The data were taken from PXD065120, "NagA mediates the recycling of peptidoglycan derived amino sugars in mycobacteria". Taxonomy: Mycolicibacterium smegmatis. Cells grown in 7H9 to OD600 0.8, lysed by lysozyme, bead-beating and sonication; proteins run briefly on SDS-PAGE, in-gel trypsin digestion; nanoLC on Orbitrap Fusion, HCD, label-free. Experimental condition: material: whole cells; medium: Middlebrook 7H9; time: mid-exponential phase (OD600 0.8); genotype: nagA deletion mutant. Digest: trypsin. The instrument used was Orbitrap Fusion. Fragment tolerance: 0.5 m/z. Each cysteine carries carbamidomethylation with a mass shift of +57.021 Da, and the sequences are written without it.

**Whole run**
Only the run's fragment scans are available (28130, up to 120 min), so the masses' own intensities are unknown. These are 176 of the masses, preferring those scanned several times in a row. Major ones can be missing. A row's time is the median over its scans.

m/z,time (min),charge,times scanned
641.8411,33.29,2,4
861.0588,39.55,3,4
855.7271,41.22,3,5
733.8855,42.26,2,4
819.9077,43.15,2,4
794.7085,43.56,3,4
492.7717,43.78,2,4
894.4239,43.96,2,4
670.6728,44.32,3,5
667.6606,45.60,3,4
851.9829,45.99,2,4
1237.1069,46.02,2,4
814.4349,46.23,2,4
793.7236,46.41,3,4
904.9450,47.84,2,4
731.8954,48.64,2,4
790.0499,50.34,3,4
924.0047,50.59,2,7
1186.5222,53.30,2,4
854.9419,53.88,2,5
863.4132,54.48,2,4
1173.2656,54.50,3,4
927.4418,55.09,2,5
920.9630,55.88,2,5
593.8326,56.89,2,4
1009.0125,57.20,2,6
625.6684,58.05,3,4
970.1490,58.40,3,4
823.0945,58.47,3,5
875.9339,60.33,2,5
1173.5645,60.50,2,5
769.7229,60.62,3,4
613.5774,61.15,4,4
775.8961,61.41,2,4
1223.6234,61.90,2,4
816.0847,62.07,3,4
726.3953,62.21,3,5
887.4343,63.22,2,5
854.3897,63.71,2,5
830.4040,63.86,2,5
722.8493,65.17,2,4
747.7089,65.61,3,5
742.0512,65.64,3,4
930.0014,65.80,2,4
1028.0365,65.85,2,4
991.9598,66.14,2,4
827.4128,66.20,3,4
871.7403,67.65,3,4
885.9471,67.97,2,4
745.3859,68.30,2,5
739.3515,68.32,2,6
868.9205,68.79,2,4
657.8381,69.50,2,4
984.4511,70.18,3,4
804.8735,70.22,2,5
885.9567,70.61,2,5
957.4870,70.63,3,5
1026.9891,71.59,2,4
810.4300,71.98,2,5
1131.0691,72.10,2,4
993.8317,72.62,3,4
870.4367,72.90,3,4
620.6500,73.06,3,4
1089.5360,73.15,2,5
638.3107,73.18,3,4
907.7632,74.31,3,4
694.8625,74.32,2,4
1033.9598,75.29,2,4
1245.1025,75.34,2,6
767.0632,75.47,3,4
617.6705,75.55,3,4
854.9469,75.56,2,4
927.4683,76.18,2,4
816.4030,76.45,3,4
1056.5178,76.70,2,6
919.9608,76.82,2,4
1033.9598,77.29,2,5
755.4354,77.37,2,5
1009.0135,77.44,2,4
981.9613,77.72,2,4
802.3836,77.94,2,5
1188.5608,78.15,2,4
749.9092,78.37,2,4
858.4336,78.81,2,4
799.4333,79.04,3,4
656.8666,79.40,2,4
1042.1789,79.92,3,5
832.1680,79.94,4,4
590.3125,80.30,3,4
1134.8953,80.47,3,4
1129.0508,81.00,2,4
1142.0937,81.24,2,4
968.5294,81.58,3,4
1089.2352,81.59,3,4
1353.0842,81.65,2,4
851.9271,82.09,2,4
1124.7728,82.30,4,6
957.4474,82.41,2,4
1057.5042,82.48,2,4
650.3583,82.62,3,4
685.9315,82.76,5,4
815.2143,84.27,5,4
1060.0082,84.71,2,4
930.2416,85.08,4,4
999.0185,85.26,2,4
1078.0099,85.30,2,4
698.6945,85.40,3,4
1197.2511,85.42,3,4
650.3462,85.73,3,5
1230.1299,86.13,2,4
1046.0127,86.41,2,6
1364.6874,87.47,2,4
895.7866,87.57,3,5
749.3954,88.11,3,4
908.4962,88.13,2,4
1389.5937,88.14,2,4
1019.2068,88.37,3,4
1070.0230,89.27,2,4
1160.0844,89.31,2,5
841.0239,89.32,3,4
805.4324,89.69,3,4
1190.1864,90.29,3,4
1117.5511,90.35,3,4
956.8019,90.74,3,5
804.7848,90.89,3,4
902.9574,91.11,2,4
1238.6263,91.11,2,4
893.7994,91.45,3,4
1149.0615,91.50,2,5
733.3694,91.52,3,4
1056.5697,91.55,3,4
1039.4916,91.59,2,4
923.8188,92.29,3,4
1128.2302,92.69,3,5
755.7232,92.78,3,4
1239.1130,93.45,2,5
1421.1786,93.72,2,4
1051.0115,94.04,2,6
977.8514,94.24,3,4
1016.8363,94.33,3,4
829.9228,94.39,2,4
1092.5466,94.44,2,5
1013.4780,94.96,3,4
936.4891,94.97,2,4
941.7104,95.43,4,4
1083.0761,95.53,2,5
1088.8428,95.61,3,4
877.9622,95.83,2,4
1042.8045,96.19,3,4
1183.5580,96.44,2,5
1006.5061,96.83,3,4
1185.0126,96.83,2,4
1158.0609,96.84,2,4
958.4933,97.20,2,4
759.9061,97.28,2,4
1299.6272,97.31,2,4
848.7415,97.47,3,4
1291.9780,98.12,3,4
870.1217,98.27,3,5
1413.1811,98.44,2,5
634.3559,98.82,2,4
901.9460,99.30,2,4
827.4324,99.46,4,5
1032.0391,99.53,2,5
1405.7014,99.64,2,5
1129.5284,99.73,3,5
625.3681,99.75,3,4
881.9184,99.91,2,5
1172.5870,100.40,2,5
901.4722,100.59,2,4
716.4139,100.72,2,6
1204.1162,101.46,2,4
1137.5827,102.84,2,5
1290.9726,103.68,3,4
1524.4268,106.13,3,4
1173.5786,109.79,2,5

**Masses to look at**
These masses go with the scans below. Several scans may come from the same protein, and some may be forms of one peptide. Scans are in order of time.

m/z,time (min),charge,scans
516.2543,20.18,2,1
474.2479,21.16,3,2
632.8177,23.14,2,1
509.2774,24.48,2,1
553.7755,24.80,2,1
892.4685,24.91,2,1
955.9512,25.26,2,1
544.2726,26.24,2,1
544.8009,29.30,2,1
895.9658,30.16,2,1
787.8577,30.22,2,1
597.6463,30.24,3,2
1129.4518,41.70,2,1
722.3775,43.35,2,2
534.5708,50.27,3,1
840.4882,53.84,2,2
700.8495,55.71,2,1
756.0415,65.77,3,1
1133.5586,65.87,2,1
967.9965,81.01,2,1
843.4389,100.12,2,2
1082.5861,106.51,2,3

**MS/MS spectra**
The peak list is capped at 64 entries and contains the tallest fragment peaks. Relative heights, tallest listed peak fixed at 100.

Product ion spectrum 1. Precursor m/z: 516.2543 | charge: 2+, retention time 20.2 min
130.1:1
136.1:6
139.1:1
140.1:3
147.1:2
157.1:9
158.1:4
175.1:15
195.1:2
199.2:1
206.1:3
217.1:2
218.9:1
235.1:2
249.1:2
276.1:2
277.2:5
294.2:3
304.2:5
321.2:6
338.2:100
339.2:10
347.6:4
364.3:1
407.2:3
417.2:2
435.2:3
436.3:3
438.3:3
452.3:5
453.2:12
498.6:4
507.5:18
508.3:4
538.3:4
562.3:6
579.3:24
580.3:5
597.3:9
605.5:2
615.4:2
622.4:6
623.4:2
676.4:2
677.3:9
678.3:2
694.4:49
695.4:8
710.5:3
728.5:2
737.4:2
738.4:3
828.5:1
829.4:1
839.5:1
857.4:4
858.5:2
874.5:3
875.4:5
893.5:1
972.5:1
Fragment ions: 175.1 -> y1; 338.2 -> y2; 453.2 -> y3; 738.4 -> y6; 875.4 -> y7; 438.3 -> y7 2+; 294.2 -> b2; 579.3 -> b5; 694.4 -> b6; 157.1 -> y1-H2O; 321.2 -> y2-NH3; 435.2 -> y3-H2O; 277.2 -> b2-NH3; 562.3 -> b5-NH3; 676.4 -> b6-H2O; 677.3 -> b6-NH3; 507.5 -> parent-H2O 2+; 136.1 -> Y immonium; 580.3 -> b5 isotope; 678.3 -> b6-NH3 isotope; 695.4 -> b6 isotope
Rank 1: RHGLDN[+0.9840]YR
Probability: 0.99
Source protein: Lysozyme C (LYZ, P00698, Gallus gallus), a common contaminant

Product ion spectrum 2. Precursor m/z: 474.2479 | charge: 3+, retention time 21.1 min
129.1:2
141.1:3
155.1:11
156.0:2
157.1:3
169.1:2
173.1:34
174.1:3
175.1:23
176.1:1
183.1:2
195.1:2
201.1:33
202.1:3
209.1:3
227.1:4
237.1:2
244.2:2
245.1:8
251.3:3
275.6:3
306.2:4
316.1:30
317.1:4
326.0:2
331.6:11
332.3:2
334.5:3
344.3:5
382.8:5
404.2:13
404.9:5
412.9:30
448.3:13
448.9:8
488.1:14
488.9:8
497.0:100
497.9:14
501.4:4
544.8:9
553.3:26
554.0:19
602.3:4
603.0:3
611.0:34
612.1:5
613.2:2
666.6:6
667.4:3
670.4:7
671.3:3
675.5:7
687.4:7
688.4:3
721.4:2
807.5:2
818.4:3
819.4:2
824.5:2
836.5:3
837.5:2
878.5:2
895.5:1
Fragment ions: 175.1 -> y1; 501.4 -> y4; 251.3 -> y4 2+; 687.4 -> y6; 344.3 -> y6 2+; 824.5 -> y7; 412.9 -> y7 2+; 895.5 -> y8; 448.3 -> y8 2+; 497.0 -> y9 2+; 331.6 -> y9 3+; 553.3 -> y10 2+; 611.0 -> y11 2+; 675.5 -> y12 2+; 201.1 -> b2; 316.1 -> b3; 157.1 -> y1-H2O; 670.4 -> y6-NH3; 807.5 -> y7-NH3; 173.1 -> a2; 404.2 -> y7-NH3 2+ or y7-H2O 2+; 671.3 -> y6-NH3 isotope; 688.4 -> y6 isotope
Rank 1: AEDLPAHGEAVRR
Probability: 0.99
Source protein: Histidinol dehydrogenase (hisD, A0QX81)

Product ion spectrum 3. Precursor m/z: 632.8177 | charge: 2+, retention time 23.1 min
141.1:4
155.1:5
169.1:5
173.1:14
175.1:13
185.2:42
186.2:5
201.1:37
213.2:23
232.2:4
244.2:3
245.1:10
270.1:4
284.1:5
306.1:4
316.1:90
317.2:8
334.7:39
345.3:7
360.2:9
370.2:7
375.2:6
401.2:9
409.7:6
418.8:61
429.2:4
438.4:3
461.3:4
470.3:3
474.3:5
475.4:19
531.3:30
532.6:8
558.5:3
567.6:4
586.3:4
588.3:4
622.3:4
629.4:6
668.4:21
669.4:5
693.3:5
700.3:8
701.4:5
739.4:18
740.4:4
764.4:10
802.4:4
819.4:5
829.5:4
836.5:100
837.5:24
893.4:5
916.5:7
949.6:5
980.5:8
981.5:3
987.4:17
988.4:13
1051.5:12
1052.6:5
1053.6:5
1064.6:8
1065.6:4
Relative to scan 2, this peptide measures about 156.10 Da lighter. The peaks in common include scan 2's b2, b3 and y1. Moved by the same mass, divided by the ion's charge: that scan's y4 to 345.3 (y3 here), y6 to 531.3 (y5 here), y7 to 668.4 (y6 here), y7 2+ to 334.7 (y6 2+ here), y8 to 739.4 (y7 here).
Fragment ions: 175.1 -> y1; 345.3 -> y3; 474.3 -> y4; 531.3 -> y5; 668.4 -> y6; 334.7 -> y6 2+; 739.4 -> y7; 370.2 -> y7 2+; 836.5 -> y8; 418.8 -> y8 2+; 949.6 -> y9; 475.4 -> y9 2+; 1064.6 -> y10; 201.1 -> b2; 316.1 -> b3; 429.2 -> b4; 819.4 -> y8-NH3; 173.1 -> a2; 401.2 -> a4; 669.4 -> y6 isotope; 740.4 -> y7 isotope; 837.5 -> y8 isotope; 1065.6 -> y10 isotope
Rank 1: AEDLPAHGEAVR
Probability: 0.99
Source protein: Histidinol dehydrogenase (hisD, A0QX81)

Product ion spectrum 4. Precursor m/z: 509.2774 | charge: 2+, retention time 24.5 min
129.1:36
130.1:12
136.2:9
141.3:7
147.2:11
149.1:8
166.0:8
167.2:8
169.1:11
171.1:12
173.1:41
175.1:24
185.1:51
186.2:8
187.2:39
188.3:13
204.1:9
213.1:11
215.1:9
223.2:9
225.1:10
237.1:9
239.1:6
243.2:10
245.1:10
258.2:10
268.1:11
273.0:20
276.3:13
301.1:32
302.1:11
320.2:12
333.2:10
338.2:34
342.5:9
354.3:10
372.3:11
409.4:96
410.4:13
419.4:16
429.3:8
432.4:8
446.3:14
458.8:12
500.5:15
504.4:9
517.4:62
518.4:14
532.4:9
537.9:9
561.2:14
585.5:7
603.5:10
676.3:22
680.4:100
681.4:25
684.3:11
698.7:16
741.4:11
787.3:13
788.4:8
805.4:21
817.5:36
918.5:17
Fragment ions: 175.1 -> y1; 333.2 -> y3; 446.3 -> y4; 517.4 -> y5; 680.4 -> y6; 817.5 -> y7; 409.4 -> y7 2+; 458.8 -> y8 2+; 338.2 -> b3; 245.1 -> y2-NH3; 429.3 -> y4-NH3; 320.2 -> b3-H2O; 173.1 -> a2; 500.5 -> parent-H2O 2+; 136.2 -> Y immonium; 518.4 -> y5 isotope; 681.4 -> y6 isotope
Rank 1: TVHYALASR
Probability: 0.99
Source protein: LmbE family protein (MSMEI_2000, I7G5K5)

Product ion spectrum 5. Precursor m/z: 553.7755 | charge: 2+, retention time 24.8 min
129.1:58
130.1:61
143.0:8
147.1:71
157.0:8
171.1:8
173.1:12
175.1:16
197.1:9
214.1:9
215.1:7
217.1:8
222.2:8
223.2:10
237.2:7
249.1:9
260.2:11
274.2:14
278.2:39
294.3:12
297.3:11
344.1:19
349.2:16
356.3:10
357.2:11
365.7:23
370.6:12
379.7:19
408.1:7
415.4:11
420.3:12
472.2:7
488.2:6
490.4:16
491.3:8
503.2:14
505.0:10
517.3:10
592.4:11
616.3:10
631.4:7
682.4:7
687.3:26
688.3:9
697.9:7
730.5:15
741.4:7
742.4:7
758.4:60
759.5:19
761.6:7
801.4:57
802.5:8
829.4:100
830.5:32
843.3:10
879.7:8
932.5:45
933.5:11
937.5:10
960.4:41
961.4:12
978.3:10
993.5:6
Fragment ions: 147.1 -> y1; 278.2 -> y2; 349.2 -> y3; 420.3 -> y4; 214.1 -> b2; 503.2 -> b4; 616.3 -> b5; 687.3 -> b6; 758.4 -> b7; 379.7 -> b7 2+; 829.4 -> b8; 415.4 -> b8 2+; 960.4 -> b9; 129.1 -> y1-H2O; 130.1 -> y1-NH3; 260.2 -> y2-H2O; 197.1 -> b2-NH3; 357.2 -> b3-NH3; 741.4 -> b7-NH3; 688.3 -> b6 isotope; 759.5 -> b7 isotope; 830.5 -> b8 isotope; 961.4 -> b9 isotope
Rank 1: GRCELAAAMK
Probability: 0.99
Source protein: Lysozyme C (LYZ, P00698, Gallus gallus), a common contaminant

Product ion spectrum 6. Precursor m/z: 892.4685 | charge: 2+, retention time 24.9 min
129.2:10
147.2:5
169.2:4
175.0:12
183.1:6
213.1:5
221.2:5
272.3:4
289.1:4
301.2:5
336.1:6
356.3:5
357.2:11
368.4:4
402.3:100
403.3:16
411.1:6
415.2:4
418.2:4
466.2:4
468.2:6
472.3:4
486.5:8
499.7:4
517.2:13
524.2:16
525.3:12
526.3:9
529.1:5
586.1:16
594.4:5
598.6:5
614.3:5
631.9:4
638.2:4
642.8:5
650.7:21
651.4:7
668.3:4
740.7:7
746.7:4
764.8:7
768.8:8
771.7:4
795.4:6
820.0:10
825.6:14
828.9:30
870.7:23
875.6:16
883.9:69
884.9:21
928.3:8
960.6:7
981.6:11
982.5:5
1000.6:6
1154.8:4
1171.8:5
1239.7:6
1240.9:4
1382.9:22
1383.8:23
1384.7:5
Fragment ions: 175.0 -> y1; 289.1 -> y3; 402.3 -> y4; 517.2 -> y5; 586.1 -> y11 2+; 650.7 -> y12 2+; 828.9 -> y15 2+; 356.3 -> b3; 614.3 -> b5; 1382.9 -> b12; 272.3 -> y3-NH3; 981.6 -> y9-NH3; 468.2 -> b4-NH3; 668.3 -> b6-NH3; 1239.7 -> a11; 883.9 -> parent-H2O 2+; 403.3 -> y4 isotope; 1383.8 -> b12 isotope
Rank 1: KQVEEATPVREDLGGR
Probability: 0.99
Source protein: LmbE family protein (MSMEI_2000, I7G5K5)

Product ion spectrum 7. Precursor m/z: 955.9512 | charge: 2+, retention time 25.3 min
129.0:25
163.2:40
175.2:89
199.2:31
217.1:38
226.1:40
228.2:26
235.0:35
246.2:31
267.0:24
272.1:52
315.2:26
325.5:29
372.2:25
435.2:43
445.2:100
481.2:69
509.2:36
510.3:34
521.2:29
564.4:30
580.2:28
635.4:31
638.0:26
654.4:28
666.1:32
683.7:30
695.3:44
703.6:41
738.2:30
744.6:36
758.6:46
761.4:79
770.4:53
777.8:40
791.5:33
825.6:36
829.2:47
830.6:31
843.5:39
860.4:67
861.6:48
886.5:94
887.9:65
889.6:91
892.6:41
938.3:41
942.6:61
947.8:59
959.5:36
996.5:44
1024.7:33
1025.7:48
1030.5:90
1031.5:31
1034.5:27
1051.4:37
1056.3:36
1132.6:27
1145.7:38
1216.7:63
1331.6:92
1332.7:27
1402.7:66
Fragment ions: 175.2 -> y1; 246.2 -> y2; 445.2 -> y4; 761.4 -> y8; 860.4 -> y9; 959.5 -> y10; 1030.5 -> y11; 1145.7 -> y12; 1216.7 -> y13; 1331.6 -> y14; 1402.7 -> y15; 770.4 -> y16 2+; 372.2 -> b4; 509.2 -> b5; 580.2 -> b6; 695.3 -> b7; 1051.4 -> b11; 228.2 -> y2-H2O; 564.4 -> y12-H2O 2+; 226.1 -> b3-H2O; 1034.5 -> b11-NH3; 1132.6 -> b12-H2O; 1031.5 -> y11 isotope; 1332.7 -> y14 isotope
Rank 1: GSVQHADADAVVGGSDAQAR
Probability: 0.99
Source protein: Mmpl (MSMEI_0747, I7FWY3)

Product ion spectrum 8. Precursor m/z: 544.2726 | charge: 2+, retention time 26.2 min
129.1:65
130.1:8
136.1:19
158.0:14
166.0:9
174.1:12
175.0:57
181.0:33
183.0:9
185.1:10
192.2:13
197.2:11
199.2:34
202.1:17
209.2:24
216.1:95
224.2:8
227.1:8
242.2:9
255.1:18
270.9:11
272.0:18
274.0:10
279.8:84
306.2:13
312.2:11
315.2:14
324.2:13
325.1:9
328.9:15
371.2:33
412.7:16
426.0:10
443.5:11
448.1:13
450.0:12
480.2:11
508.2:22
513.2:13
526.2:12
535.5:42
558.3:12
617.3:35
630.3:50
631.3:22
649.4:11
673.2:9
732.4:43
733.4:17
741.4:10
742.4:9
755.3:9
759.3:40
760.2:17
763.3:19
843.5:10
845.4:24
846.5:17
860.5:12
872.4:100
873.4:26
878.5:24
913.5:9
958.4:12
Fragment ions: 175.0 -> y1; 371.2 -> y3; 630.3 -> y6; 759.3 -> y7; 872.4 -> y8; 216.1 -> b2; 913.5 -> b9; 255.1 -> y2-NH3; 526.2 -> y5-NH3; 312.2 -> b3-NH3; 272.0 -> y2 or y5 2+; 535.5 -> parent-H2O 2+; 631.3 -> y6 isotope; 760.2 -> y7 isotope; 873.4 -> y8 isotope
Rank 1: SQLESGDVPR
Probability: 0.99
Source protein: NAD-dependent epimerase/dehydratase (MSMEG_0991, A0QR55)

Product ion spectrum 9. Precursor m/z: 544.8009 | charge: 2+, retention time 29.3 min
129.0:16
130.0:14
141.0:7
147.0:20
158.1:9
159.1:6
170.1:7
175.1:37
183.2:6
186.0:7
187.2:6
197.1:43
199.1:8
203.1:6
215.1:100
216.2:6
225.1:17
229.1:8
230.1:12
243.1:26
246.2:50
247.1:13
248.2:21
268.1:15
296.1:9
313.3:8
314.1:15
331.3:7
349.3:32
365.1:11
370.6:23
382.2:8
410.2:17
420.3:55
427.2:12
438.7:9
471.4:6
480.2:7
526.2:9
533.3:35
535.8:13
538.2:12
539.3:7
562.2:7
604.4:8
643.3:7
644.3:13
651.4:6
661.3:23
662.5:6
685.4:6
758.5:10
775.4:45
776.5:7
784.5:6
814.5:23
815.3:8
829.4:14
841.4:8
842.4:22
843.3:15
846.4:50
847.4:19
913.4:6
Fragment ions: 147.0 -> y1; 248.2 -> y2; 349.3 -> y3; 420.3 -> y4; 533.3 -> y5; 661.3 -> y6; 775.4 -> y7; 846.4 -> y8; 480.2 -> y9 2+; 243.1 -> b2; 314.1 -> b3; 841.4 -> b8; 129.0 -> y1-H2O; 230.1 -> y2-H2O; 643.3 -> y6-H2O; 644.3 -> y6-NH3; 829.4 -> y8-NH3; 225.1 -> b2-H2O; 296.1 -> b3-H2O; 410.2 -> b4-H2O; 538.2 -> b5-H2O; 651.4 -> b6-H2O; 215.1 -> a2; 535.8 -> parent-H2O 2+; 662.5 -> y6 isotope; 776.5 -> y7 isotope; 847.4 -> y8 isotope
Rank 1: ELANQLATTK
Probability: 0.99
Source protein: Histidinol dehydrogenase (hisD, A0QX81)

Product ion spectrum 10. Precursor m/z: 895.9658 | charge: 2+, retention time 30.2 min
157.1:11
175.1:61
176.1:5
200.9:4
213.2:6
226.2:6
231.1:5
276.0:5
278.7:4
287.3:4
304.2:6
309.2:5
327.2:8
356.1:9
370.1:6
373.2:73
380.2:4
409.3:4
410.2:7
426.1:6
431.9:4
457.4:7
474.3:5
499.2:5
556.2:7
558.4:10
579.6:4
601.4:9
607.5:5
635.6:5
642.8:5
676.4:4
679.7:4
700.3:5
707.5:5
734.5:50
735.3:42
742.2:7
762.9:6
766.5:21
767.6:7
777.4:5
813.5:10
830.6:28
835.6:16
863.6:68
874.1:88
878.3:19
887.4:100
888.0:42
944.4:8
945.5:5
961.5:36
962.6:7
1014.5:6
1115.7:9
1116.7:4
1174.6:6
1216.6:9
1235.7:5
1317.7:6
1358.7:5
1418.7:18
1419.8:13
Fragment ions: 175.1 -> y1; 304.2 -> y2; 830.6 -> y8; 1014.5 -> y10; 1115.7 -> y11; 1216.6 -> y12; 1317.7 -> y13; 1418.7 -> y14; 373.2 -> b3; 474.3 -> b4; 777.4 -> b7; 961.5 -> b9; 157.1 -> y1-H2O; 813.5 -> y8-NH3; 356.1 -> b3-NH3; 887.4 -> parent-H2O 2+; 962.6 -> b9 isotope; 1116.7 -> y11 isotope; 1419.8 -> y14 isotope
Rank 1: RTDTTTTLAPGATVTER
Probability: 0.99
Source protein: Histidinol dehydrogenase (hisD, A0QX81)

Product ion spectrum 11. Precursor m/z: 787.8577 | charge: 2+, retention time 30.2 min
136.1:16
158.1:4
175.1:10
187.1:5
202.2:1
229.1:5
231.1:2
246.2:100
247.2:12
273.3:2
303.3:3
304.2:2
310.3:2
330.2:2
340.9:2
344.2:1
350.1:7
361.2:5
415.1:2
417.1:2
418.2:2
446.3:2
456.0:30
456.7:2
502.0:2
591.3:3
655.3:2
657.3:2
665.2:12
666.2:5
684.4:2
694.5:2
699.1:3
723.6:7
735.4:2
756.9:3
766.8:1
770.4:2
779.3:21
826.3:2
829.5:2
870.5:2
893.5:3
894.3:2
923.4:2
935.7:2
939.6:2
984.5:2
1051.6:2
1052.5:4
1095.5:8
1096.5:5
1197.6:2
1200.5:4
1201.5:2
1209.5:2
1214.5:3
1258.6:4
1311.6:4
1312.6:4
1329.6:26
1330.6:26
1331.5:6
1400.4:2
Fragment ions: 175.1 -> y1; 246.2 -> y2; 361.2 -> y3; 591.3 -> y5; 456.0 -> y7 2+; 187.1 -> b2; 350.1 -> b3; 665.2 -> b6; 984.5 -> b8; 1214.5 -> b10; 1329.6 -> b11; 158.1 -> y1-NH3; 229.1 -> y2-NH3; 893.5 -> y7-NH3; 1095.5 -> y9-NH3; 1197.6 -> b10-NH3; 1311.6 -> b11-H2O; 136.1 -> Y immonium; 666.2 -> b6 isotope; 894.3 -> y7-NH3 isotope; 1096.5 -> y9-NH3 isotope; 1330.6 -> b11 isotope
Rank 1: EGYISDYRTEDAR
Probability: 0.99
Source protein: Small ribosomal subunit protein uS8 (rpsH, A0QSG3)

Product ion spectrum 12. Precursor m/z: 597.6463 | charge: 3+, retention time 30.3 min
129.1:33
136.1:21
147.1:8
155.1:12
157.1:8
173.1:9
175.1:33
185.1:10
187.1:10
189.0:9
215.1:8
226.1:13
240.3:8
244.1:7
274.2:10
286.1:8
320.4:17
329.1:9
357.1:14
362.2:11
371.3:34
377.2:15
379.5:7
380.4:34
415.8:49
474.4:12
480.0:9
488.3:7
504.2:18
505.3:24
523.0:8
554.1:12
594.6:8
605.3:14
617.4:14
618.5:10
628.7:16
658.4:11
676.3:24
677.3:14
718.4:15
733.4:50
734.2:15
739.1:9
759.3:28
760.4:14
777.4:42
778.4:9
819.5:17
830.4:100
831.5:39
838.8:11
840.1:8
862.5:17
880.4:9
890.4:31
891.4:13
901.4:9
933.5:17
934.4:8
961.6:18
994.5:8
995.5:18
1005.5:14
Same neutral mass as scan 10, at another charge and at about the same time. Recurring here: scan 10's b7, b9, y1 and y8.
Fragment ions: 175.1 -> y1; 504.2 -> y4; 605.3 -> y5; 733.4 -> y7; 830.4 -> y8; 415.8 -> y8 2+; 901.4 -> y9; 187.1 -> b3 2+; 777.4 -> b7; 890.4 -> b8; 961.6 -> b9; 157.1 -> y1-H2O; 759.3 -> b7-H2O; 129.1 -> a1; 676.3 -> y6 or b6; 734.2 -> y7 isotope; 778.4 -> b7 isotope; 831.5 -> y8 isotope; 891.4 -> b8 isotope
Rank 1: RTDTTTTLAPGATVTER
Probability: 0.99
Source protein: Histidinol dehydrogenase (hisD, A0QX81)

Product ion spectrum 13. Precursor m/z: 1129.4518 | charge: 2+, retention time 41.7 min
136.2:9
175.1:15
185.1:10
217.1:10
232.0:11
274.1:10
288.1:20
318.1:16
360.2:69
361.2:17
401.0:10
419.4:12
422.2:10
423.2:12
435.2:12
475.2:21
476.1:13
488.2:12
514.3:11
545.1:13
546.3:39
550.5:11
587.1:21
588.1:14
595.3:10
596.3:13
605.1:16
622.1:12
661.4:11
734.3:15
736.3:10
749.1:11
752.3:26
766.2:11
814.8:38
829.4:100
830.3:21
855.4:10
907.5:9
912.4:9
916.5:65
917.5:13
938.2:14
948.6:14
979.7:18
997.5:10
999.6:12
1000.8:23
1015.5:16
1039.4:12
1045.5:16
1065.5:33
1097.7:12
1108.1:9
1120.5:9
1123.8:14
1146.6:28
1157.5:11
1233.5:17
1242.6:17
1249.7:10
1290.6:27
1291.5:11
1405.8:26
Fragment ions: 232.0 -> y2; 360.2 -> y4; 475.2 -> y5; 546.3 -> y6; 661.4 -> y7; 829.4 -> y9; 916.5 -> y10; 1045.5 -> y11; 1146.6 -> y12; 1233.5 -> y13; 1290.6 -> y14; 318.1 -> b3; 605.1 -> b6; 752.3 -> b7; 185.1 -> b2-H2O; 587.1 -> b6-H2O; 734.3 -> b7-H2O; 997.5 -> a10; 175.1 -> y1 or a2; 1120.5 -> parent-H2O 2+; 361.2 -> y4 isotope; 830.3 -> y9 isotope; 917.5 -> y10 isotope; 1291.5 -> y14 isotope
Rank 1: SDDTGEFTDGSTESPADADGAGR
Probability: 0.99
Source protein: LexA repressor (lexA, A0QVY5)

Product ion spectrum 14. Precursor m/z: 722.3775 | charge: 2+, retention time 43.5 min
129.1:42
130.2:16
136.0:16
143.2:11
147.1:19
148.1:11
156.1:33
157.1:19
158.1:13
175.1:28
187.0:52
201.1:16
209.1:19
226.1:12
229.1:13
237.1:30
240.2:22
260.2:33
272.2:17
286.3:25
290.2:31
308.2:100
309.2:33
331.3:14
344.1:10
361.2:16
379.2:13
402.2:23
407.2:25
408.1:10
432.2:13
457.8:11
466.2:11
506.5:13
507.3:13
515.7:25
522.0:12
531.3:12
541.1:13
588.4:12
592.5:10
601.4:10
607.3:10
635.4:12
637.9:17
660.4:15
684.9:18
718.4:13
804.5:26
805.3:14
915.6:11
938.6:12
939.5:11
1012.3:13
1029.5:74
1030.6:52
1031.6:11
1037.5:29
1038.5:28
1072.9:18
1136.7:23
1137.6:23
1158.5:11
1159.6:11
Fragment ions: 147.1 -> y1; 260.2 -> y2; 331.3 -> y3; 402.2 -> y4; 531.3 -> y5; 938.6 -> y8; 1037.5 -> y9; 1136.7 -> y10; 308.2 -> b3; 407.2 -> b4; 635.4 -> b6; 129.1 -> y1-H2O; 290.2 -> b3-H2O; 143.2 -> a2; 379.2 -> a4; 607.3 -> a6; 136.0 -> Y immonium
Rank 1: GIHVVEYDEAALK
Probability: 0.99
Source protein: Histidinol dehydrogenase (hisD, A0QX81)

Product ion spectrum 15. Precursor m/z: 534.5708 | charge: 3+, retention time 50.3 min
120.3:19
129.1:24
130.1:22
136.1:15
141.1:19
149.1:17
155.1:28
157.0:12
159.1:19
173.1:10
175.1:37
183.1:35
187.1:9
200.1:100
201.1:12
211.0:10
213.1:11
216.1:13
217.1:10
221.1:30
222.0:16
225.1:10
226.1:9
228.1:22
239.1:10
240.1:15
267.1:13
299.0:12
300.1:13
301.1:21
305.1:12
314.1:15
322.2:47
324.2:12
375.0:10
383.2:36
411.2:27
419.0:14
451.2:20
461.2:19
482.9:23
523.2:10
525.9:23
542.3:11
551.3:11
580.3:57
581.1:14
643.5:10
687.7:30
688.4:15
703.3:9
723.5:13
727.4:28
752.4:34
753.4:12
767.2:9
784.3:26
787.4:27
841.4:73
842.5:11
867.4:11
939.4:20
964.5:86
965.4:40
Fragment ions: 175.1 -> y1; 322.2 -> y2; 451.2 -> y3; 752.4 -> y5; 867.4 -> y6; 964.5 -> y7; 482.9 -> y7 2+; 551.3 -> y8 2+; 687.7 -> y11 2+; 228.1 -> b2; 200.1 -> a2; 159.1 -> W immonium; 753.4 -> y5 isotope; 965.4 -> y7 isotope
Rank 1: NISGEHPDWDEFR
Probability: 0.99
Source protein: Pyridoxamine 5'-phosphate oxidase family protein (MSMEG_5170, A0R2M8)

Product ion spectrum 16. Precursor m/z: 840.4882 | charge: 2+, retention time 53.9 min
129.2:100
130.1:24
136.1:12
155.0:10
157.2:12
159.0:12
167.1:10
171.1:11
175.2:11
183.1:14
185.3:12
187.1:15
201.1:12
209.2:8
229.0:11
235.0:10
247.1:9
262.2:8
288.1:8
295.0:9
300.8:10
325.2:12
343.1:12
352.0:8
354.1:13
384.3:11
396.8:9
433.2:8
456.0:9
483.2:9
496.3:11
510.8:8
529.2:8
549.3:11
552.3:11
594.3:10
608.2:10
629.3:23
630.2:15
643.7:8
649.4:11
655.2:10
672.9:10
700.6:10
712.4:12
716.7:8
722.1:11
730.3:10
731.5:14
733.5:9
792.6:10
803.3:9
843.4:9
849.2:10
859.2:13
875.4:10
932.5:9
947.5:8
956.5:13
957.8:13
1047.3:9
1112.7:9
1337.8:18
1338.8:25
Fragment ions: 629.3 -> y6; 730.3 -> y7; 843.4 -> y8; 956.5 -> y9; 1337.8 -> y13; 733.5 -> y14 2+; 343.1 -> b3; 129.2 -> y1-H2O; 229.0 -> y2-NH3; 712.4 -> y7-H2O; 325.2 -> b3-H2O; 594.3 -> b6-NH3; 932.5 -> b9-H2O; 187.1 -> a2
Rank 1: DVKPGNILITPTGQVK
Probability: 0.90
Source protein: non-specific serine/threonine protein kinase (pknA, I7F4E4)

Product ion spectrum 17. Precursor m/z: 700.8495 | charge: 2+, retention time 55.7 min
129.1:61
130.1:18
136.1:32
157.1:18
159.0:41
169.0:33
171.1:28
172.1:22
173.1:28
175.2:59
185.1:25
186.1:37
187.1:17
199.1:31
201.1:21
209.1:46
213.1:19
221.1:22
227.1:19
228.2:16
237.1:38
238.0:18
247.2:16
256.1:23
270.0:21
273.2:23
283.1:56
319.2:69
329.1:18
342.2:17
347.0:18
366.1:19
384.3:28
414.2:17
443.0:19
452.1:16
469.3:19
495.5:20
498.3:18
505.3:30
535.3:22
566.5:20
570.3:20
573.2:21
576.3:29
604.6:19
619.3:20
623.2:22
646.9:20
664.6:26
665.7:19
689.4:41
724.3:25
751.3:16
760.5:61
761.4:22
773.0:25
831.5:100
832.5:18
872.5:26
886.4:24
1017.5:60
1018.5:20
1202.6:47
Fragment ions: 175.2 -> y1; 319.2 -> y3; 505.3 -> y5; 576.3 -> y6; 689.4 -> y7; 760.5 -> y8; 831.5 -> y9; 1017.5 -> y10; 1202.6 -> y12; 199.1 -> b2; 256.1 -> b3; 384.3 -> b4; 570.3 -> b5; 157.1 -> y1-H2O; 171.1 -> a2; 159.0 -> W immonium; 761.4 -> y8 isotope; 832.5 -> y9 isotope; 1018.5 -> y10 isotope
Rank 1: TPGQWAALAADGSR
Probability: 0.99
Source protein: Steroid C26-monooxygenase (MSMEG_6312, A0R5U2)

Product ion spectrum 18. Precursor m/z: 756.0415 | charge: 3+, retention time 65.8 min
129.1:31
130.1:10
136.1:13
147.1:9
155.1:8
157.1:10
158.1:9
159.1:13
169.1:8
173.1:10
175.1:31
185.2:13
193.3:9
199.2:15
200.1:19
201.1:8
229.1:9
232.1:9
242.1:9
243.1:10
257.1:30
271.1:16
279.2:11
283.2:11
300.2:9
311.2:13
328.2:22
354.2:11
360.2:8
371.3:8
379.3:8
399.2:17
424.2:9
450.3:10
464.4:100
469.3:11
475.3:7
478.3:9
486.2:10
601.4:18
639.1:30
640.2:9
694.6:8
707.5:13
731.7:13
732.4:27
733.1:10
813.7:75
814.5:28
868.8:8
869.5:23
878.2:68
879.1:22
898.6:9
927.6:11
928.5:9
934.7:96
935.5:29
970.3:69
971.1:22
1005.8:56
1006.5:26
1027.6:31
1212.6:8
Fragment ions: 175.1 -> y1; 601.4 -> y5; 379.3 -> y6 2+; 927.6 -> y8; 464.4 -> y8 2+; 639.1 -> y11 2+; 469.3 -> y12 3+; 813.7 -> y14 2+; 878.2 -> y15 2+; 934.7 -> y16 2+; 970.3 -> y17 2+; 1005.8 -> y18 2+; 129.1 -> b2; 328.2 -> b4; 399.2 -> b5; 157.1 -> y1-H2O; 311.2 -> b4-NH3; 229.1 -> a3; 300.2 -> a4; 371.3 -> a5; 136.1 -> Y immonium
Rank 1: GAQAALEYGESFDGIRPETVR
Probability: 0.99
Source protein: Histidinol dehydrogenase (hisD, A0QX81)

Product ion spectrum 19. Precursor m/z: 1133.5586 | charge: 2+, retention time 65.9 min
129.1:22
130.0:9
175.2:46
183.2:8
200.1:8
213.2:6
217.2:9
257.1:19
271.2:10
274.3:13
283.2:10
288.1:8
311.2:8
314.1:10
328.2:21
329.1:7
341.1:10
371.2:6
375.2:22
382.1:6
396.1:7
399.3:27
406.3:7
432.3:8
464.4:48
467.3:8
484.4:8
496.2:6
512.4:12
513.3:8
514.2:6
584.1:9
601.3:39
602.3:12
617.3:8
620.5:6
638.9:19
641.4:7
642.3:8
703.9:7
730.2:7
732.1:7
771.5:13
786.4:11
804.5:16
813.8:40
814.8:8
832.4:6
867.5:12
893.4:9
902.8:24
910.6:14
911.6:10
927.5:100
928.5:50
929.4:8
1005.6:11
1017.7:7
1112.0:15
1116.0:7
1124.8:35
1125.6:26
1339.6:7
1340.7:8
The same neutral mass as scan 18, in a different charge state and at about the same time. Recurring here: scan 18's b4, b5, y1, y5, y8, y11 2+, y14 2+ and y18 2+.
Fragment ions: 175.2 -> y1; 274.3 -> y2; 375.2 -> y3; 601.3 -> y5; 927.5 -> y8; 638.9 -> y11 2+; 703.9 -> y12 2+; 732.1 -> y13 2+; 813.8 -> y14 2+; 1005.6 -> y18 2+; 129.1 -> b2; 257.1 -> b3; 328.2 -> b4; 399.3 -> b5; 512.4 -> b6; 641.4 -> b7; 804.5 -> b8; 1339.6 -> b13; 910.6 -> y8-NH3; 311.2 -> b4-NH3; 382.1 -> b5-NH3; 786.4 -> b8-H2O; 371.2 -> a5; 1124.8 -> parent-H2O 2+; 602.3 -> y5 isotope; 911.6 -> y8-NH3 isotope; 928.5 -> y8 isotope
Rank 1: GAQAALEYGESFDGIRPETVR
Probability: 0.99
Source protein: Histidinol dehydrogenase (hisD, A0QX81)

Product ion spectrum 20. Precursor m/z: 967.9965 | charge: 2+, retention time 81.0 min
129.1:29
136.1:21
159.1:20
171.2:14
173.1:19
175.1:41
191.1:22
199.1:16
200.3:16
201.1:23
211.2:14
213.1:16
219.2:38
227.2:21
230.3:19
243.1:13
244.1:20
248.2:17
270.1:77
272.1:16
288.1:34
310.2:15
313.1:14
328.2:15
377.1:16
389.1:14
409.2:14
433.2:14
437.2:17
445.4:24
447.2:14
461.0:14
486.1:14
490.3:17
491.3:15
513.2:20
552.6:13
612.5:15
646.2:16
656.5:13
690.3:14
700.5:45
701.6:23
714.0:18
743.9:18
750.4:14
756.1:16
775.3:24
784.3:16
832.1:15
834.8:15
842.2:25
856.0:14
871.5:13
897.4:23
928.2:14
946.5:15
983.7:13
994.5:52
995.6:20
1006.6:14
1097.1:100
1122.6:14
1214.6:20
Fragment ions: 175.1 -> y1; 750.4 -> y6; 897.4 -> y7; 994.5 -> y8; 1122.6 -> y9; 288.1 -> b3; 433.2 -> y3-H2O; 270.1 -> b3-H2O; 995.6 -> y8 isotope
Rank 1: STVVPETVQPFPTTFER
Probability: 0.99
Source protein: Phosphodiesterase (MSMEG_3492, A0QY08)

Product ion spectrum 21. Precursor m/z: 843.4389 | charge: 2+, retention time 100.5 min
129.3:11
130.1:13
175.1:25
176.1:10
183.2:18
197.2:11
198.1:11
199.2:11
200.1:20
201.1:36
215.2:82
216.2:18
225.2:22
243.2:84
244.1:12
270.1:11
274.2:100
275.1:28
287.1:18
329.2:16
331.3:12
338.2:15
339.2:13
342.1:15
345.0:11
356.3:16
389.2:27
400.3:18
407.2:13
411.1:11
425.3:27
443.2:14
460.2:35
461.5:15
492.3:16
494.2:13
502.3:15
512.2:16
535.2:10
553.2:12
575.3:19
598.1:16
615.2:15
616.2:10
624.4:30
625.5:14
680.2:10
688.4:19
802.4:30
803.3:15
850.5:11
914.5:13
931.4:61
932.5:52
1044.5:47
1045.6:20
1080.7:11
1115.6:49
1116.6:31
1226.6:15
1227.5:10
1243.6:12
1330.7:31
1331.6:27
Fragment ions: 175.1 -> y1; 274.2 -> y2; 389.2 -> y3; 460.2 -> y4; 575.3 -> y5; 688.4 -> y6; 802.4 -> y7; 931.4 -> y8; 1044.5 -> y9; 1115.6 -> y10; 1243.6 -> y11; 1330.7 -> y12; 243.2 -> b2; 356.3 -> b3; 443.2 -> b4; 225.2 -> b2-H2O; 338.2 -> b3-H2O; 425.3 -> b4-H2O; 553.2 -> b5-H2O; 624.4 -> b6-H2O; 215.2 -> a2; 1226.6 -> b11 or y11-NH3; 625.5 -> b6-H2O isotope; 803.3 -> y7 isotope; 1045.6 -> y9 isotope; 1116.6 -> y10 isotope; 1331.6 -> y12 isotope
Rank 1: ELLSQALENLDADVR
Probability: 0.99
Source protein: Histidinol dehydrogenase (hisD, A0QX81)

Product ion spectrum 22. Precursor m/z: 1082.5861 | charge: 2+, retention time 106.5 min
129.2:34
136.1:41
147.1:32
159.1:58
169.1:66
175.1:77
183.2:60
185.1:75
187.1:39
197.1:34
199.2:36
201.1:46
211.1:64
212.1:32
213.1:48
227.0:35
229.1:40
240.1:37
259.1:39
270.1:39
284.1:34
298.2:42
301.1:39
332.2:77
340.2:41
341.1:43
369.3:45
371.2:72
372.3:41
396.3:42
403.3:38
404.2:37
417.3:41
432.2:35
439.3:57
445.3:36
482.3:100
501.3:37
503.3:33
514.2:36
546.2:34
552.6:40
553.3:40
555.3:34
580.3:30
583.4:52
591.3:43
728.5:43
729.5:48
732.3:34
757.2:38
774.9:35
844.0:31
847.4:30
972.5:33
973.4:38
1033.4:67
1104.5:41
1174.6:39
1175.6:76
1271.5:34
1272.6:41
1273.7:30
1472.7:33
Fragment ions: 175.1 -> y1; 482.3 -> y4; 728.5 -> y6; 972.5 -> y8; 1271.5 -> y11; 185.1 -> b2; 580.3 -> b7
Rank 1: IAAGGPILAEEAVEDVFPLPR
Probability: 0.90
Source protein: LexA repressor (lexA, A0QVY5)

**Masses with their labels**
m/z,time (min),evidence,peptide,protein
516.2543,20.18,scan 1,RHGLDN[+0.9840]YR,"LYZ of Gallus gallus, a contaminant"
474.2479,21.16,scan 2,AEDLPAHGEAVRR,hisD
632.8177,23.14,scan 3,AEDLPAHGEAVR,hisD
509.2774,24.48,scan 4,TVHYALASR,LmbE family protein (I7G5K5)
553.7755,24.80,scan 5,GRCELAAAMK,"LYZ of Gallus gallus, a contaminant"
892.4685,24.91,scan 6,KQVEEATPVREDLGGR,LmbE family protein (I7G5K5)
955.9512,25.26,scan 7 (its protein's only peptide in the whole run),GSVQHADADAVVGGSDAQAR,Mmpl (I7FWY3) (rests on one peptide)
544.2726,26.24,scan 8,SQLESGDVPR,NAD-dependent epimerase/dehydratase (A0QR55)
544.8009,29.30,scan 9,ELANQLATTK,hisD
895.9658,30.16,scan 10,RTDTTTTLAPGATVTER,hisD
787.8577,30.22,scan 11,EGYISDYRTEDAR,rpsH
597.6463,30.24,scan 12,RTDTTTTLAPGATVTER,hisD
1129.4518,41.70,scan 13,SDDTGEFTDGSTESPADADGAGR,lexA
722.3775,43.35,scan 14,GIHVVEYDEAALK,hisD
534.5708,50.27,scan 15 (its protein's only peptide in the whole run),NISGEHPDWDEFR,Pyridoxamine 5'-phosphate oxidase family protein (A0R2M8) (rests on one peptide)
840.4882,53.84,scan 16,DVKPGNILITPTGQVK,pknA
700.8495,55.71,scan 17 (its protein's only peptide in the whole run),TPGQWAALAADGSR,Steroid C26-monooxygenase (A0R5U2) (rests on one peptide)
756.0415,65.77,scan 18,GAQAALEYGESFDGIRPETVR,hisD
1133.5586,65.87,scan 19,GAQAALEYGESFDGIRPETVR,hisD
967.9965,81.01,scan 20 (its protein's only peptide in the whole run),STVVPETVQPFPTTFER,Phosphodiesterase (A0QY08) (rests on one peptide)
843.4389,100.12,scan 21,ELLSQALENLDADVR,hisD
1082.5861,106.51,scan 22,IAAGGPILAEEAVEDVFPLPR,lexA

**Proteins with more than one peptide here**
- Scans 1 and 5: 2 peptides of Lysozyme C (LYZ, P00698, Gallus gallus), a common contaminant. These scans cover residues 22-39 of its 147 residues.
- Scans 2, 3, 9, 10, 12, 14, 18, 19 and 21: 7 peptides of Histidinol dehydrogenase (hisD, A0QX81). These scans cover residues 53-73, 77-91, 110-126, 298-307, 405-417 and 429-441 of its 445 residues.
- Scans 4 and 6: 2 peptides of LmbE family protein (MSMEI_2000, I7G5K5). These scans cover residues 48-56 and 207-222 of its 232 residues.
- Scans 13 and 22: 2 peptides of LexA repressor (lexA, A0QVY5). These scans cover residues 2-24 and 130-150 of its 243 residues.